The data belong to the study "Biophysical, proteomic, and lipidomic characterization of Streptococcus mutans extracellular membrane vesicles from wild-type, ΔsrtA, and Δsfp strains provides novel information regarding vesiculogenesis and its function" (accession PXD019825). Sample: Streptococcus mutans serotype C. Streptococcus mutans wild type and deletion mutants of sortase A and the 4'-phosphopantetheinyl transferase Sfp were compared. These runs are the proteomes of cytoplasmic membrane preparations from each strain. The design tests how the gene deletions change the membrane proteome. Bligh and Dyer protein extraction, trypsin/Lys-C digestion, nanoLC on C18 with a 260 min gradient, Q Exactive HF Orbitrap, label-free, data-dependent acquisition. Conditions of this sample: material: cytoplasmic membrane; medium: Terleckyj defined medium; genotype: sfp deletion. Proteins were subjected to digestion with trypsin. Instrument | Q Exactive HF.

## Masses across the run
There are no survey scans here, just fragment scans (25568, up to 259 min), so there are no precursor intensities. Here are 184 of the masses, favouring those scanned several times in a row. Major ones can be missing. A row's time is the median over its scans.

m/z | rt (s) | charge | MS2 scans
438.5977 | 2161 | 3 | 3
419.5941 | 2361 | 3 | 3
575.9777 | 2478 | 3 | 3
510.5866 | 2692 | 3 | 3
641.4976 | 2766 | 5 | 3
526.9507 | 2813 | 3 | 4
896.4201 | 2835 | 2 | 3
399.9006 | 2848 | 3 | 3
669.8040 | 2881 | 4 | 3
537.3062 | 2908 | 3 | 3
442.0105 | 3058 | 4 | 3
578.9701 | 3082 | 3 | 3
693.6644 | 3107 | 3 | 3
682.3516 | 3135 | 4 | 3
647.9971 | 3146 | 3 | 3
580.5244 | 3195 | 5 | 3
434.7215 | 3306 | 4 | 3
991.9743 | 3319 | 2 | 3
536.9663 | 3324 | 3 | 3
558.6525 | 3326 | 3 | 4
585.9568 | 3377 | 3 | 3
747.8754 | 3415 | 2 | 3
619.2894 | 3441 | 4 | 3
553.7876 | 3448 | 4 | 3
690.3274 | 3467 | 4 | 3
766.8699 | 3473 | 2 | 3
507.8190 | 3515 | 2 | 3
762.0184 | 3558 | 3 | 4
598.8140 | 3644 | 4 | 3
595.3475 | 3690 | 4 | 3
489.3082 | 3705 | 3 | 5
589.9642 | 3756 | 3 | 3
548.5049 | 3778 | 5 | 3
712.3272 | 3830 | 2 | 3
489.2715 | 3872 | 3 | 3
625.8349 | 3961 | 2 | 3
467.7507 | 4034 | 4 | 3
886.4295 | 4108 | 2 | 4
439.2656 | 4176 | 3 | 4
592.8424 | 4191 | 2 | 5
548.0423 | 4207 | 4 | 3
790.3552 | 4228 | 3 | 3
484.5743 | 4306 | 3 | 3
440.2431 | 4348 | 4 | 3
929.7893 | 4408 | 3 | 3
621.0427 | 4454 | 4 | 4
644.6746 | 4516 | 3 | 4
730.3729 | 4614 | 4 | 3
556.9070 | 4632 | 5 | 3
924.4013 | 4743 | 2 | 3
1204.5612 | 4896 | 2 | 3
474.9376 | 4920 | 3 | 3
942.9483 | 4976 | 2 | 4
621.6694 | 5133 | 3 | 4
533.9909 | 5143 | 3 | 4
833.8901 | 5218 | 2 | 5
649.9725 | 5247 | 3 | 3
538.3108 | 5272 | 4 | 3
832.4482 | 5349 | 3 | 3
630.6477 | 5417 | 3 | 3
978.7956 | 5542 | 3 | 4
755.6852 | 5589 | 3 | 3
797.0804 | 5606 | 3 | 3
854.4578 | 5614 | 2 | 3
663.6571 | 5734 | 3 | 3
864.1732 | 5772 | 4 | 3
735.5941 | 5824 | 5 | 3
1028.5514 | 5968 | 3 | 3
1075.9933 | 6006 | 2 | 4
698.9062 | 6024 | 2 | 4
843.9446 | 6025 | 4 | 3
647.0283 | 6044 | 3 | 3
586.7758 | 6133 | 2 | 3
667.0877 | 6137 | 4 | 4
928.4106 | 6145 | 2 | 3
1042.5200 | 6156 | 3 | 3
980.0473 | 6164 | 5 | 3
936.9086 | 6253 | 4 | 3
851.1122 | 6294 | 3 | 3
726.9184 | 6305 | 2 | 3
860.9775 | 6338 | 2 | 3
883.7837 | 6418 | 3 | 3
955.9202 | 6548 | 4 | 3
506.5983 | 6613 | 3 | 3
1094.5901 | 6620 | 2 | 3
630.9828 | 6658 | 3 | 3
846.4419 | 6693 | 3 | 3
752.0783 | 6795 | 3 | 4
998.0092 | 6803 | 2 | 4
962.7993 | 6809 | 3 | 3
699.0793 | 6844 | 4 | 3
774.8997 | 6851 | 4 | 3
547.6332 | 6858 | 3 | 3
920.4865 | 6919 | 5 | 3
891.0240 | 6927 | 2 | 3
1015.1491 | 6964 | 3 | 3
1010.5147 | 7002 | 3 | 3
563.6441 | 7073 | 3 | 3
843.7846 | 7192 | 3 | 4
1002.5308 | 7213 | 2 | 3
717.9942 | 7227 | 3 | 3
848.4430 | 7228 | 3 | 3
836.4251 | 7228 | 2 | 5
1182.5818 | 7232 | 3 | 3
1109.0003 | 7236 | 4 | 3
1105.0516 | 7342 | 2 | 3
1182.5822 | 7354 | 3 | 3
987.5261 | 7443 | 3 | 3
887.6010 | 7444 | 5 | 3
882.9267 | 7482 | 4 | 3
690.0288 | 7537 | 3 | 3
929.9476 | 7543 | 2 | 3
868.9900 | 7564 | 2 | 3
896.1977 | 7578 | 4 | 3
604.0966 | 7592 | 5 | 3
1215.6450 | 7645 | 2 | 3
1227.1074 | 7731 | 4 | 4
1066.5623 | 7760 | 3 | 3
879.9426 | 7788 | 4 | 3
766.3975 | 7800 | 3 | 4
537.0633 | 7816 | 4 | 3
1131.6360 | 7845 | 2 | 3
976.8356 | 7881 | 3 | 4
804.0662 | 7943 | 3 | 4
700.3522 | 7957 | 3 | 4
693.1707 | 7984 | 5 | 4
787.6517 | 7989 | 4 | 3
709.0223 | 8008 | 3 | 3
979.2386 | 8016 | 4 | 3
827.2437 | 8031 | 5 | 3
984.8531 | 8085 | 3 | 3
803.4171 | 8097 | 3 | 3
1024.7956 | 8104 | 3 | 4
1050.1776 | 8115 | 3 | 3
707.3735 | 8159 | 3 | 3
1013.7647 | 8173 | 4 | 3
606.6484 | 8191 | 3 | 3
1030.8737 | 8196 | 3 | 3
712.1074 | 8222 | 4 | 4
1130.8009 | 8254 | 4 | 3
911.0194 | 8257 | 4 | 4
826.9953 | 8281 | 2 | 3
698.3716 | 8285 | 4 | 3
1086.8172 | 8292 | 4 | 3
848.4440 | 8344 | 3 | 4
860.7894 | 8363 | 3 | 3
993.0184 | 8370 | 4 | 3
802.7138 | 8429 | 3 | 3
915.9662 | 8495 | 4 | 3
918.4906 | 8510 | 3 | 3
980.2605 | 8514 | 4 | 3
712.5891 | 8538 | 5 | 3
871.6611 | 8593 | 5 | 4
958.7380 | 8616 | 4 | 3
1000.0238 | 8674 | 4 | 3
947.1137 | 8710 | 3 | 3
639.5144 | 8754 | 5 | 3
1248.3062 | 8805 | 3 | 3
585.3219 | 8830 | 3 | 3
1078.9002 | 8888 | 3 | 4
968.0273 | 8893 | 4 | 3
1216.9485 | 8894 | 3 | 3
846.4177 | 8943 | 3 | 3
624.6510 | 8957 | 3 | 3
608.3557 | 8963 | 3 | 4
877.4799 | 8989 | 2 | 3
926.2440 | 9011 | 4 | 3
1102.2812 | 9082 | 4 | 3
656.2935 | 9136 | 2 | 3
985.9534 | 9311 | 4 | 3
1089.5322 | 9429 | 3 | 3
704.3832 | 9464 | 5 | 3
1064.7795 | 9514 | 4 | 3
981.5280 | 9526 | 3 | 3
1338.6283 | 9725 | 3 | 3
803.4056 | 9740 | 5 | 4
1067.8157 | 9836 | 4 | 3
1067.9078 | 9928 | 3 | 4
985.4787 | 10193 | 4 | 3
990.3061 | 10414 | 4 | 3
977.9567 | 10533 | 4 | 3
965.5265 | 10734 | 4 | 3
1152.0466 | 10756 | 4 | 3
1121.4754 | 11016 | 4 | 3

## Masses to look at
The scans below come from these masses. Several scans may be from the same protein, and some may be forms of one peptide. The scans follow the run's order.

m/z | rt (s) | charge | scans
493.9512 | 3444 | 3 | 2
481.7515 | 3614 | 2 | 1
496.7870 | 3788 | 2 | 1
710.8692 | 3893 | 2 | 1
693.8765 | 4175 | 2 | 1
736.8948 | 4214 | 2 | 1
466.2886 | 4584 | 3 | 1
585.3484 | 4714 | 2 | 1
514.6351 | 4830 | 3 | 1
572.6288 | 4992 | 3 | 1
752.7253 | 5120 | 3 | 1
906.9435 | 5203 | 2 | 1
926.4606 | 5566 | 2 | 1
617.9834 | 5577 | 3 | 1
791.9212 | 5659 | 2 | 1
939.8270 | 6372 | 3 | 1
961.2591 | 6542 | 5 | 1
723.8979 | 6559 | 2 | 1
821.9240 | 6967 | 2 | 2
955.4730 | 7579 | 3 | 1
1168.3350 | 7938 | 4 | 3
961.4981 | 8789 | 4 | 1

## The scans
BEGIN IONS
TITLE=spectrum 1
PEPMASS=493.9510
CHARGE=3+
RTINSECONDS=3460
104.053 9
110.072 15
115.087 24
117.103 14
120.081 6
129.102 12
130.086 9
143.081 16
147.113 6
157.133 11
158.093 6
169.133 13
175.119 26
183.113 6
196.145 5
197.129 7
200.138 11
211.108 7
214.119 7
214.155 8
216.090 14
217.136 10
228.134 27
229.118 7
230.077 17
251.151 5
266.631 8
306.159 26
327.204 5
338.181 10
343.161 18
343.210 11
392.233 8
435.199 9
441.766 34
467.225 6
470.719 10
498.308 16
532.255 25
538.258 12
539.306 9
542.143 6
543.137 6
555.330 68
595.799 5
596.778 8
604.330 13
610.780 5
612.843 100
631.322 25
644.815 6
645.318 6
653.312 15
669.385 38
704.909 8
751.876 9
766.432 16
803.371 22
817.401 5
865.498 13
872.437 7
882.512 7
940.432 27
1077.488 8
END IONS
Ions assigned: {"175.119": "y1 +R", "343.210": "y3 +PA", "392.233": "y7++", "441.766": "y8++ +V", "498.308": "y9++ +I", "555.330": "y10++ +N", "612.843": "y11++ +D", "669.385": "y12++ +I", "704.909": "y13++ +A", "143.081": "b2 +AA", "158.093": "y1-NH3", "539.306": "y5-NH3", "766.432": "y7-NH3", "865.498": "y8-NH3", "604.330": "y11-NH3++", "467.225": "b5-H2O", "115.087": "a2", "214.119": "int VN", "229.118": "int ID", "230.077": "int DN", "327.204": "int NIV", "343.161": "int IDN"}
Possible identities:
#1 AAIDNIVNLGRPAR [firm, 99%]
Likely also present: VQIMGGVVLHHGDVPEMR, 4+, precursor 494.26. Ions: b2 228.134, y2 306.159, y3 435.199, y4 532.255, y5 631.322, y7 803.371, y8 940.432, y9 1077.488

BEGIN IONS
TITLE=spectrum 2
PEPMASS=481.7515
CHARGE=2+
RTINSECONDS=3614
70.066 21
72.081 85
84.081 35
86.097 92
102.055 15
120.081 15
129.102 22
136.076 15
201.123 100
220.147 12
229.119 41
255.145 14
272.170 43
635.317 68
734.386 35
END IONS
Ions assigned: {"272.170": "y2 +PR", "635.317": "y5 +SFE", "734.386": "y6 +V", "229.119": "b2 +DL", "255.145": "y2-NH3", "201.123": "a2", "70.066": "imm(P)", "72.081": "imm(V)", "86.097": "imm(L/I)", "102.055": "imm(E)", "120.081": "imm(F)"}
Possible identities:
#1 DLVSFEPR [good, 90%]

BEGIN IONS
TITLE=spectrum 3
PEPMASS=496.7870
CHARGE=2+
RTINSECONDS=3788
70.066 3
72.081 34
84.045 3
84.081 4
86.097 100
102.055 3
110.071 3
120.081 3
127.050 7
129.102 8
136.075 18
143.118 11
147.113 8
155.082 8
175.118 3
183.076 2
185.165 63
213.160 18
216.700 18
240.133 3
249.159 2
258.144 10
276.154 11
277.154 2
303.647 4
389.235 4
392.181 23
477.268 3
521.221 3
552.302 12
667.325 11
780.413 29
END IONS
Ions assigned: {"147.113": "y1 +K", "276.154": "y2 +E", "389.235": "y3 +I", "552.302": "y4 +Y", "667.325": "y5 +D", "780.413": "y6 +L", "213.160": "b2 +LV", "129.102": "y1-H2O", "258.144": "y2-H2O", "185.165": "a2", "249.159": "int YI-CO", "277.154": "int YI", "392.181": "int LDY", "521.221": "int DYIE", "72.081": "imm(V)", "84.045": "imm(E-H2O)", "84.081": "imm(K-NH3)", "86.097": "imm(L/I)", "102.055": "imm(E)", "136.075": "imm(Y)"}
Possible identities:
#1 LVLDYIEK [firm, 99%]

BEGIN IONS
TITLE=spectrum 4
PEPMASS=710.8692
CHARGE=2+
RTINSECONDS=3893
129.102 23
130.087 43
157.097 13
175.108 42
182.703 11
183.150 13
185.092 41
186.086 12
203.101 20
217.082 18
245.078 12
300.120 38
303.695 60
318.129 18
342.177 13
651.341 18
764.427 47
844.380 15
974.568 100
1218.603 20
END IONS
Ions assigned: {"651.341": "y5", "764.427": "y6 +L", "974.568": "y8 +PI", "203.101": "b2 +TT", "318.129": "b3 +D", "129.102": "y1-H2O", "130.087": "y1-NH3", "185.092": "b2-H2O", "300.120": "b3-H2O", "175.108": "a2", "217.082": "int TD", "245.078": "int DE", "342.177": "int LNN"}
Possible identities:
#1 TTDEPILNNLYK [good, 90%]

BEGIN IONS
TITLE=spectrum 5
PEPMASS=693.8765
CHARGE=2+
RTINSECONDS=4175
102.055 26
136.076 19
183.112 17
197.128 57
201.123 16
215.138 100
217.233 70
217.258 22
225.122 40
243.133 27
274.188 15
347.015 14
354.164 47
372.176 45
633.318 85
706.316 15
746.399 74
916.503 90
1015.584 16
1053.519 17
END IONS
Ions assigned: {"633.318": "y6", "746.399": "y7 +L", "916.503": "y9 +GI", "1015.584": "y10 +V", "243.133": "b2 +EI", "372.176": "b3 +E", "225.122": "b2-H2O", "354.164": "b3-H2O", "102.055": "a1", "215.138": "a2"}
Possible identities:
#1 EIEVGILGNTDVK [good, 90%]

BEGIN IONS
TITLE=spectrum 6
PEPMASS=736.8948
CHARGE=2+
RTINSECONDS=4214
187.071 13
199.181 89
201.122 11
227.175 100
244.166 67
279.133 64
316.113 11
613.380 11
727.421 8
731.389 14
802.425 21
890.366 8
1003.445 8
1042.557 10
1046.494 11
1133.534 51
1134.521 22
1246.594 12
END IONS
Ions assigned: {"244.166": "y2 +PK", "731.389": "y7", "802.425": "y8 +A", "1046.494": "y10 +DE", "1133.534": "y11 +S", "1246.594": "y12 +I", "227.175": "b2 +IL", "199.181": "a2", "201.122": "int IS", "316.113": "int DEA"}
Possible identities:
#1 ILISDEATSALDPK [good, 90%]

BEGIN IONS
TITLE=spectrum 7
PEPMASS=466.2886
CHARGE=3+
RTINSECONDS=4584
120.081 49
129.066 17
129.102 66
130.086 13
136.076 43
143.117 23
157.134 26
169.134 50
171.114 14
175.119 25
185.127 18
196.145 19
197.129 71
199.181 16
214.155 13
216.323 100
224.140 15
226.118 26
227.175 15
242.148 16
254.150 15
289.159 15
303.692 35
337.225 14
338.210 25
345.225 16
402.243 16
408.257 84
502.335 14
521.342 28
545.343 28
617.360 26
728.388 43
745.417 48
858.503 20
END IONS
Ions assigned: {"502.335": "y4", "617.360": "y5 +D", "745.417": "y6 +Q", "858.503": "y7 +L", "242.148": "b2 +QI", "129.102": "y1-H2O", "130.086": "y1-NH3", "728.388": "y6-NH3", "224.140": "b2-H2O", "337.225": "b3-H2O", "338.210": "b3-NH3", "408.257": "b4-H2O", "521.342": "b5-H2O", "214.155": "a2"}
Possible identities:
#1 QILALLQDLNKK [good, 90%]

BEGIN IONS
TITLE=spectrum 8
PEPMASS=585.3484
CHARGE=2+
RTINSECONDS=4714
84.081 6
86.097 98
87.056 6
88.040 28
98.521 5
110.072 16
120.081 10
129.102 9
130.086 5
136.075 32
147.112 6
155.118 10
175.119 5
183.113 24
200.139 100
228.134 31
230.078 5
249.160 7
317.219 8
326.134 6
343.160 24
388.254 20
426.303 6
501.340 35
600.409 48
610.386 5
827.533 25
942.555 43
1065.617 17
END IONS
Ions assigned: {"147.112": "y1 +K", "317.219": "y3 +GI", "388.254": "y4 +A", "501.340": "y5 +L", "600.409": "y6 +V", "827.533": "y8 +NI", "942.555": "y9 +D", "228.134": "b2 +NL", "343.160": "b3 +D", "129.102": "y1-H2O", "130.086": "y1-NH3", "326.134": "b3-NH3", "87.056": "a1", "200.139": "a2", "230.078": "int DN", "84.081": "imm(K-NH3)", "86.097": "imm(L/I)", "88.040": "imm(D)"}
Possible identities:
#1 NLDNIVLAGIK [firm, 99%]

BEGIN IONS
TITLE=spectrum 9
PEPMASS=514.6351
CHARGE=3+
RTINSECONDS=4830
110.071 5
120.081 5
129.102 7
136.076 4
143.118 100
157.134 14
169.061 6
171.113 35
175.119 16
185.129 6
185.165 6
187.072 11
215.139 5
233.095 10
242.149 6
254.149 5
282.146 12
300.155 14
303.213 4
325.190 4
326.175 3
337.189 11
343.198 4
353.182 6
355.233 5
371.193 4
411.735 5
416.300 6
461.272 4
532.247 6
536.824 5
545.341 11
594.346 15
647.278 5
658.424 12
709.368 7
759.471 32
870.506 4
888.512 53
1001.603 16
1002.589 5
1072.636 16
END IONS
Ions assigned: {"175.119": "y1 +R", "303.213": "y2 +K", "416.300": "y3 +L", "545.341": "y4 +E", "658.424": "y5 +I", "759.471": "y6 +T", "888.512": "y7 +E", "1001.603": "y8 +I", "1072.636": "y9 +A", "536.824": "y9++", "171.113": "b2 +GI", "300.155": "b3 +E", "870.506": "y7-H2O", "282.146": "b3-H2O", "143.118": "a2", "157.134": "int LA-CO", "169.061": "int EG-H2O", "185.129": "int LA", "187.072": "int EG", "215.139": "int TI", "242.149": "int GLA", "355.233": "int GLAI", "371.193": "int EGLA"}
Possible identities:
#1 GIEGLAIETIELKR [firm, 99%]

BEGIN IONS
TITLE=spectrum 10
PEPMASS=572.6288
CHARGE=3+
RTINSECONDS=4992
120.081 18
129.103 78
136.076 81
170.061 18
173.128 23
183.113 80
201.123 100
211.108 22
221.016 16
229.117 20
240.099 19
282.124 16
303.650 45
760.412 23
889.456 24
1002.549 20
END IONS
Ions assigned: {"760.412": "y6", "889.456": "y7 +E", "1002.549": "y8 +L", "229.117": "b2 +EV", "129.103": "y1-H2O", "211.108": "b2-H2O", "201.123": "a2"}
Possible identities:
#1 EVDLEQLEEDLKQK [good, 90%]

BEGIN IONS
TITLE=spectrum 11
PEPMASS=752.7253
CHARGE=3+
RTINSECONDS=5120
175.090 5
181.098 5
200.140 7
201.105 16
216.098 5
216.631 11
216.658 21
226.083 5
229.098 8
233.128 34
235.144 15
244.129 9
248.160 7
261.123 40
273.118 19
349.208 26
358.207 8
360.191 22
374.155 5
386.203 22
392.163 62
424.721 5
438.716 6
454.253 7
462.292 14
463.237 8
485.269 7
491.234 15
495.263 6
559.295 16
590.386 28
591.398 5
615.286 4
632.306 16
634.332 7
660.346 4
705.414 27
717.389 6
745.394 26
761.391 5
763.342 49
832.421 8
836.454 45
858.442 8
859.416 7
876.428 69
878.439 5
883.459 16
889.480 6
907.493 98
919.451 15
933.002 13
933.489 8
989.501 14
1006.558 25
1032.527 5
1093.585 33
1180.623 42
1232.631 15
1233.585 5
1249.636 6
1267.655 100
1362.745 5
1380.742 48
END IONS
Ions assigned: {"248.160": "y2 +TK", "349.208": "y3 +T", "462.292": "y4 +I", "590.386": "y5 +K", "705.414": "y6 +D", "836.454": "y7 +M", "907.493": "y8 +A", "454.253": "y8++", "1006.558": "y9 +V", "1093.585": "y10 +S", "1180.623": "y11 +S", "1267.655": "y12 +S", "634.332": "y12++", "1380.742": "y13 +L", "933.002": "y18++", "229.098": "b2 +MP", "392.163": "b3 +Y", "491.234": "b4 +V", "763.342": "b7 +GTN", "876.428": "b8 +I", "989.501": "b9 +L", "889.480": "y8-H2O", "495.263": "y9-NH3++", "1249.636": "y12-H2O", "374.155": "b3-H2O", "1233.585": "b12-NH3", "201.105": "a2", "463.237": "a4", "216.098": "int TN", "233.128": "int PY-CO", "244.129": "int DK", "261.123": "int PY", "273.118": "int GTN", "360.191": "int PYV", "386.203": "int GTNI", "632.306": "int PYVGTN"}
Possible identities:
#1 MPYVGTNILSSSVAMDKITTK [firm, 98%]

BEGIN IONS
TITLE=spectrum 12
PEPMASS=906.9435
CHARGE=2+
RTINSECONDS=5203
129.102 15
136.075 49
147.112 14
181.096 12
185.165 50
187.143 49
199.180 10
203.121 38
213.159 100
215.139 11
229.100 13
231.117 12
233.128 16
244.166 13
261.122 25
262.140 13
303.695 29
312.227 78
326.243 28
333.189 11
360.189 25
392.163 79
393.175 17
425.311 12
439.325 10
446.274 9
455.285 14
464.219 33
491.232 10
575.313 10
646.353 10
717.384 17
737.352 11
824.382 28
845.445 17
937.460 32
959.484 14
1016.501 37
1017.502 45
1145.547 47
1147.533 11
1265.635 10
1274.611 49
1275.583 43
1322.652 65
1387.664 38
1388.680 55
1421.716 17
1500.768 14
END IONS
Relative to scan 11, this peptide measures about 443.28 Da lighter. Recurring here: scan 11's b2, b3 and b4. Moved by the same mass: scan 11's y6 to 262.140 (y2 here), y7 to 393.175 (y3 here), y8 to 464.219 (y4 here), y11 to 737.352 (y7 here), y12 to 824.382 (y8 here).
Ions assigned: {"147.112": "y1 +K", "262.140": "y2 +D", "393.175": "y3 +M", "464.219": "y4 +A", "737.352": "y7 +SSV", "824.382": "y8 +S", "937.460": "y9 +L", "1265.635": "y12 +TNI", "1322.652": "y13 +G", "1421.716": "y14 +V", "229.100": "b2 +MP", "392.163": "b3 +Y", "491.232": "b4 +V", "129.102": "y1-H2O", "1145.547": "b11-H2O", "360.189": "int PYV", "136.075": "imm(Y)"}
Possible identities:
#1 MPYVGTNILSSSVAMDK [firm, 99%]

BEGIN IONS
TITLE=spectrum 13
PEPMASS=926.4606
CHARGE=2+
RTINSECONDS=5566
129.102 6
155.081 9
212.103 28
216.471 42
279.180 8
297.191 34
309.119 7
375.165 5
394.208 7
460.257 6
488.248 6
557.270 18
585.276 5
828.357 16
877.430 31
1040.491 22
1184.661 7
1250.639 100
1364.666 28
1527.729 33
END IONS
Ions assigned: {"877.430": "y8", "1040.491": "y9 +Y", "1250.639": "y11 +PL", "1364.666": "y12 +N", "1527.729": "y13 +Y", "155.081": "b2 +GP", "212.103": "b3 +G", "488.248": "b5 +IY", "375.165": "int YNP"}
Possible identities:
#1 GPGIYNPLYSIENATSR [good, 90%]

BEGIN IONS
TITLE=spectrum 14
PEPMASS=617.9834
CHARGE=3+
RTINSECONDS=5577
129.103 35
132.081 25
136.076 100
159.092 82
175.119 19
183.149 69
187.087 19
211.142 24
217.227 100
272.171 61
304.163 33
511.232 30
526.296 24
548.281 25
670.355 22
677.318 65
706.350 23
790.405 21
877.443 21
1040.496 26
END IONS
Ions assigned: {"175.119": "y1 +R", "548.281": "y5", "677.318": "y6 +E", "790.405": "y7 +I", "877.443": "y8 +S", "1040.496": "y9 +Y", "136.076": "imm(Y)"}
Possible identities:
#1 GPGIYNPLYSIENATSR [good, 90%]

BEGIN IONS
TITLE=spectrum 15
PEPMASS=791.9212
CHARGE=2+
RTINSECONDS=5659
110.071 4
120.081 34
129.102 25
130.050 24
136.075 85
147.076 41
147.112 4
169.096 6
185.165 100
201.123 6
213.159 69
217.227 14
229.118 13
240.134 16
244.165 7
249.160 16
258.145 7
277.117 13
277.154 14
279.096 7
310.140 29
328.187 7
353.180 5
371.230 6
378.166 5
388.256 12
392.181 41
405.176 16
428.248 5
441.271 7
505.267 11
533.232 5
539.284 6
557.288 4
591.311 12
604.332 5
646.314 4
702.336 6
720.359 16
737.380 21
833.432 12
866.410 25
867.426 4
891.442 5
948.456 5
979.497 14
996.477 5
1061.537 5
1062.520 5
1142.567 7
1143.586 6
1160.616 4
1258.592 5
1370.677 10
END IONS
Relative to scan 3, the neutral mass is about 590.27 Da heavier. Shared peaks include that scan's b2. Moved by the same mass: that scan's y1 to 737.380 (y6 here), y3 to 979.497 (y8 here), y4 to 1142.567 (y9 here), y6 to 1370.677 (y11 here).
Ions assigned: {"147.076": "y1 +Q", "310.140": "y2 +Y", "737.380": "y6", "979.497": "y8 +IE", "1142.567": "y9 +Y", "1370.677": "y11 +LD", "213.159": "b2 +LV", "441.271": "b4 +LD", "604.332": "b5 +Y", "1160.616": "b10", "130.050": "y1-NH3", "720.359": "y6-NH3", "1143.586": "b10-NH3", "185.165": "a2", "201.123": "int LD-CO", "229.118": "int LD", "240.134": "int EK-H2O", "249.160": "int YI-CO", "258.145": "int EK", "277.154": "int YI", "279.096": "int DY", "328.187": "int VLD", "371.230": "int IEK", "392.181": "int LDY", "428.248": "int KEGL", "505.267": "int LDYI", "136.075": "imm(Y)"}
Possible identities:
#1 LVLDYIEKEGLYQ [firm, 99%]

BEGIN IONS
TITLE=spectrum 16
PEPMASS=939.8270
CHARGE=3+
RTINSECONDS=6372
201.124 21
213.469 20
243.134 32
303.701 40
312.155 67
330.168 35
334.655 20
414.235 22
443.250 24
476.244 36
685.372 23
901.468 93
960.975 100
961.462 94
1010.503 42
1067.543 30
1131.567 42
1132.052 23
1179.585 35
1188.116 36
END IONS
Ions assigned: {"476.244": "y5", "901.468": "y9", "960.975": "y18++", "1010.503": "y19++ +V", "1131.567": "y21++ +EL", "1188.116": "y22++ +L", "201.124": "b2 +VT", "330.168": "b3 +E", "443.250": "b4 +L", "685.372": "b6 +LE", "1179.585": "y22-NH3++", "312.155": "b3-H2O", "243.134": "int EL"}
Possible identities:
#1 VTELLELVGLTDRAENYPSQLSGGQK [good, 90%]

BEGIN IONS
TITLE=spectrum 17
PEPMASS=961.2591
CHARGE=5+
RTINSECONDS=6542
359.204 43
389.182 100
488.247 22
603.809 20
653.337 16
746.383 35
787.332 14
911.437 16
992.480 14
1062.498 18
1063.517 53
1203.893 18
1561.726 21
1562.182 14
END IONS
Ions assigned: nothing assigned
Possible identities: no peptide assigned

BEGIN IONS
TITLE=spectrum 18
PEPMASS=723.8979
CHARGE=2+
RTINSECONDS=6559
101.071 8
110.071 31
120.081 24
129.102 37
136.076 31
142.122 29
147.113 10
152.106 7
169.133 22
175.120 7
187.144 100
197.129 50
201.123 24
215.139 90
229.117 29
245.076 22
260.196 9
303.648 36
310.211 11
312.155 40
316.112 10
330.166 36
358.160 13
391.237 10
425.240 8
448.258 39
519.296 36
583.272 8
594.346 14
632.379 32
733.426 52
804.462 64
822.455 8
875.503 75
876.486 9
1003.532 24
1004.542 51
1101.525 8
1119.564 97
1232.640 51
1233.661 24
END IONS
Ions assigned: {"147.113": "y1 +K", "260.196": "y2 +L", "391.237": "y3 +M", "448.258": "y4 +G", "519.296": "y5 +A", "632.379": "y6 +L", "733.426": "y7 +T", "804.462": "y8 +A", "875.503": "y9 +A", "1004.542": "y10 +E", "1119.564": "y11 +D", "215.139": "b2 +LT", "129.102": "y1-H2O", "197.129": "b2-H2O", "310.211": "b3-H2O", "425.240": "b4-H2O", "187.144": "a2", "201.123": "int LD-CO", "229.117": "int LD", "245.076": "int DE", "312.155": "int TLD-H2O", "316.112": "int DEA", "330.166": "int TLD", "358.160": "int LDE"}
Possible identities:
#1 LTLDEAATLAGMLK [firm, 99%]

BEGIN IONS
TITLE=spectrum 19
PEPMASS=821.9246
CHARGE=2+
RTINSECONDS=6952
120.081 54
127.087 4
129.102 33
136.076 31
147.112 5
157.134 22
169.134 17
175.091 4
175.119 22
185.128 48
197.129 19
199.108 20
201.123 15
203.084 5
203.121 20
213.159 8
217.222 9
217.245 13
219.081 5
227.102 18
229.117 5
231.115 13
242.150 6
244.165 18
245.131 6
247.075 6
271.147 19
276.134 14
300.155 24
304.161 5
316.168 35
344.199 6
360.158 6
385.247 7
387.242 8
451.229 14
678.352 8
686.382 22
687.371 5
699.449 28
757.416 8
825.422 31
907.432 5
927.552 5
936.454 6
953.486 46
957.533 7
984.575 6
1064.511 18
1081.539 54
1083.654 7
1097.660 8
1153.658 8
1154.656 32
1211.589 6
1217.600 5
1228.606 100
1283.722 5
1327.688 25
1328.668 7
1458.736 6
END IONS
Ions assigned: {"175.119": "y1 +R", "304.161": "y2 +E", "451.229": "y3 +F", "678.352": "y5 +NL", "825.422": "y6 +F", "953.486": "y7 +Q", "1081.539": "y8 +Q", "1228.606": "y9 +F", "1327.688": "y10 +V", "1458.736": "y11 +M", "185.128": "b2 +LA", "316.168": "b3 +M", "936.454": "y7-NH3", "1064.511": "y8-NH3", "1211.589": "y9-NH3", "157.134": "a2", "175.091": "int AM-CO", "203.084": "int AM", "203.121": "int MV-CO", "231.115": "int MV", "276.134": "int FQ", "120.081": "imm(F)"}
Possible identities:
#1 LAMVFQQFNLFER [firm, 99%]

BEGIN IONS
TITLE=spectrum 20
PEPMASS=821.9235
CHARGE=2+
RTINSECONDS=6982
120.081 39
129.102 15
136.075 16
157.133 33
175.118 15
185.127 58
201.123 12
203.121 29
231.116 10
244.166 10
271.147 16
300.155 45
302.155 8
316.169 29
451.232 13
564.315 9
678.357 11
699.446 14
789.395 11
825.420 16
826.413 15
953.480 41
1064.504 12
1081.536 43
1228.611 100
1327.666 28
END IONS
Same precursor as scan 19. Recurring here: scan 19's y1, y3, y5, y6, y7, y8, y9 and y10.
Ions assigned: {"175.118": "y1 +R", "451.232": "y3 +FE", "564.315": "y4 +L", "678.357": "y5 +N", "825.420": "y6 +F", "953.480": "y7 +Q", "1081.536": "y8 +Q", "1228.611": "y9 +F", "1327.666": "y10 +V", "185.127": "b2 +LA", "316.169": "b3 +M", "1064.504": "y8-NH3", "157.133": "a2", "203.121": "int MV-CO", "231.116": "int MV", "120.081": "imm(F)"}
Possible identities:
#1 LAMVFQQFNLFER [firm, 99%]

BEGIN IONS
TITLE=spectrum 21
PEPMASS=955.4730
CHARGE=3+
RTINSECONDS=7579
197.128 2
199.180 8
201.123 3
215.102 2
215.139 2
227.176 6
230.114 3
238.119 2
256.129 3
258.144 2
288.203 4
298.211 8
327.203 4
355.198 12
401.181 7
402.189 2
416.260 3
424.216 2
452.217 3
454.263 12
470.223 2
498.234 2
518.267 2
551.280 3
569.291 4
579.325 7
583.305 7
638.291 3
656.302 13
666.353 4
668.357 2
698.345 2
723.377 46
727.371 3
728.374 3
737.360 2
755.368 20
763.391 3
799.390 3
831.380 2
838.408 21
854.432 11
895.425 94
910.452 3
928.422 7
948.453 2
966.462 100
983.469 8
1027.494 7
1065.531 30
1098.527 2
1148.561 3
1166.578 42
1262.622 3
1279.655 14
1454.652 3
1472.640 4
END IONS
Ions assigned: nothing assigned
Possible identities: unknown

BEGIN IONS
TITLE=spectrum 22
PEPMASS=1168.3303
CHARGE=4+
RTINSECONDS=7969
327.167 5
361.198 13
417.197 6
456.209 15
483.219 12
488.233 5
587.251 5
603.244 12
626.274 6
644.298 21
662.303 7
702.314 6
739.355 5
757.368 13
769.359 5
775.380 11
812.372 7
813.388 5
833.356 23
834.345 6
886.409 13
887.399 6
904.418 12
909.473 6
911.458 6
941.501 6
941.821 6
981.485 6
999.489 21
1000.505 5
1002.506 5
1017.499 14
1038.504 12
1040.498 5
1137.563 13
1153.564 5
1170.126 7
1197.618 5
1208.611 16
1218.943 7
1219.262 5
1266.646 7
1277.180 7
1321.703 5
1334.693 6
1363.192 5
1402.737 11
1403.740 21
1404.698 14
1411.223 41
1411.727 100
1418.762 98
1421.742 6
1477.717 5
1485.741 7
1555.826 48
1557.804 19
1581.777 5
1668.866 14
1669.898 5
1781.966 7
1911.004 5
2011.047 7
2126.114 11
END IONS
Ions assigned: nothing assigned
Possible identities: unknown

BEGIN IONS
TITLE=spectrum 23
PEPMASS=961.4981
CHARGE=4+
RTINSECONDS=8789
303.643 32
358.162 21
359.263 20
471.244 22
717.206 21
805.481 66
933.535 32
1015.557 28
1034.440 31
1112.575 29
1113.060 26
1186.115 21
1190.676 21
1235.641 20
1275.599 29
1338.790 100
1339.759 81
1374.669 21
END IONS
Ions assigned: {"359.263": "y3 +VLK", "805.481": "y7", "933.535": "y8 +Q", "1190.676": "y11 +GSI", "1275.599": "b11", "1374.669": "b12 +V"}
Possible identities:
#1 IKPSDIYEEEAVVFPVLHGPMGEDGSIQGFLEVLK [tentative, 60%]

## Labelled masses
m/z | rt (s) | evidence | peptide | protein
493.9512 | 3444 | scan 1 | AAIDNIVNLGRPAR | pyrR
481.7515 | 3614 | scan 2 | DLVSFEPR | smc
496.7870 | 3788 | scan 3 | LVLDYIEK | nadD
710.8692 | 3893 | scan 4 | TTDEPILNNLYK | metN
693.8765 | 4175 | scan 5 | EIEVGILGNTDVK | ddl
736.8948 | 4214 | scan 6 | ILISDEATSALDPK | metN
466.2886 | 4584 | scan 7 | QILALLQDLNKK | metN
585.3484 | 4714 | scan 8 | NLDNIVLAGIK | pyrR
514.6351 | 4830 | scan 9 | GIEGLAIETIELKR | nadD
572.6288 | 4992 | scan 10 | EVDLEQLEEDLKQK | smc
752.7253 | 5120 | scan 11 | MPYVGTNILSSSVAMDKITTK | a variant or close relative of ddl
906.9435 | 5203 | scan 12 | MPYVGTNILSSSVAMDK | ddl
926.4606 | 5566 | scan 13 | GPGIYNPLYSIENATSR | pbp2a
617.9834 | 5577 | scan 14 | GPGIYNPLYSIENATSR | pbp2a
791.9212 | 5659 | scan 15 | LVLDYIEKEGLYQ | nadD
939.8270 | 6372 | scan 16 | VTELLELVGLTDRAENYPSQLSGGQK | metN
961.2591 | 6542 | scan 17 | not assigned | -
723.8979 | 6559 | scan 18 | LTLDEAATLAGMLK | pbp2a
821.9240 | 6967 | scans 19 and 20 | LAMVFQQFNLFER | Amino acid ABC transporter ATP-binding protein (A0AAX1K045)
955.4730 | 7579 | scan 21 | not assigned | -
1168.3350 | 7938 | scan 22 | not assigned | -
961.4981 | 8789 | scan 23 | IKPSDIYEEEAVVFPVLHGPMGEDGSIQGFLEVLK (uncertain) | ddl, if the peptide is right

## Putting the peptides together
- Scans 1 and 8: 2 peptides of Bifunctional protein PyrR (pyrR, Q8DUP7). These scans cover residues 29-39 and 108-121 of its 176 residues.
- Scans 2 and 10: 2 peptides of Chromosome partition protein Smc (smc, Q7ZAL0). These scans cover residues 343-356 and 605-612 of its 1178 residues.
- Scans 3, 9 and 15: 3 peptides of Probable nicotinate-nucleotide adenylyltransferase (nadD, Q8DSI6). These scans cover residues 88-101 and 198-210 of its 210 residues.
- Scans 4, 6, 7 and 16: 4 peptides of Methionine import ATP-binding protein MetN (metN, Q93DA2). These scans cover residues 130-155, 170-183, 187-198 and 287-298 of its 354 residues.
- Scans 5, 11 and 12: 3 peptides of D-alanine--D-alanine ligase (ddl, P95803) or of its close relatives. Scan 23 may belong here too.
- Scans 13, 14 and 18: 2 peptides of Penicillin-binding protein PBP2A (pbp2a, A0AAX1K1Z5). These scans cover residues 259-289 of its 758 residues.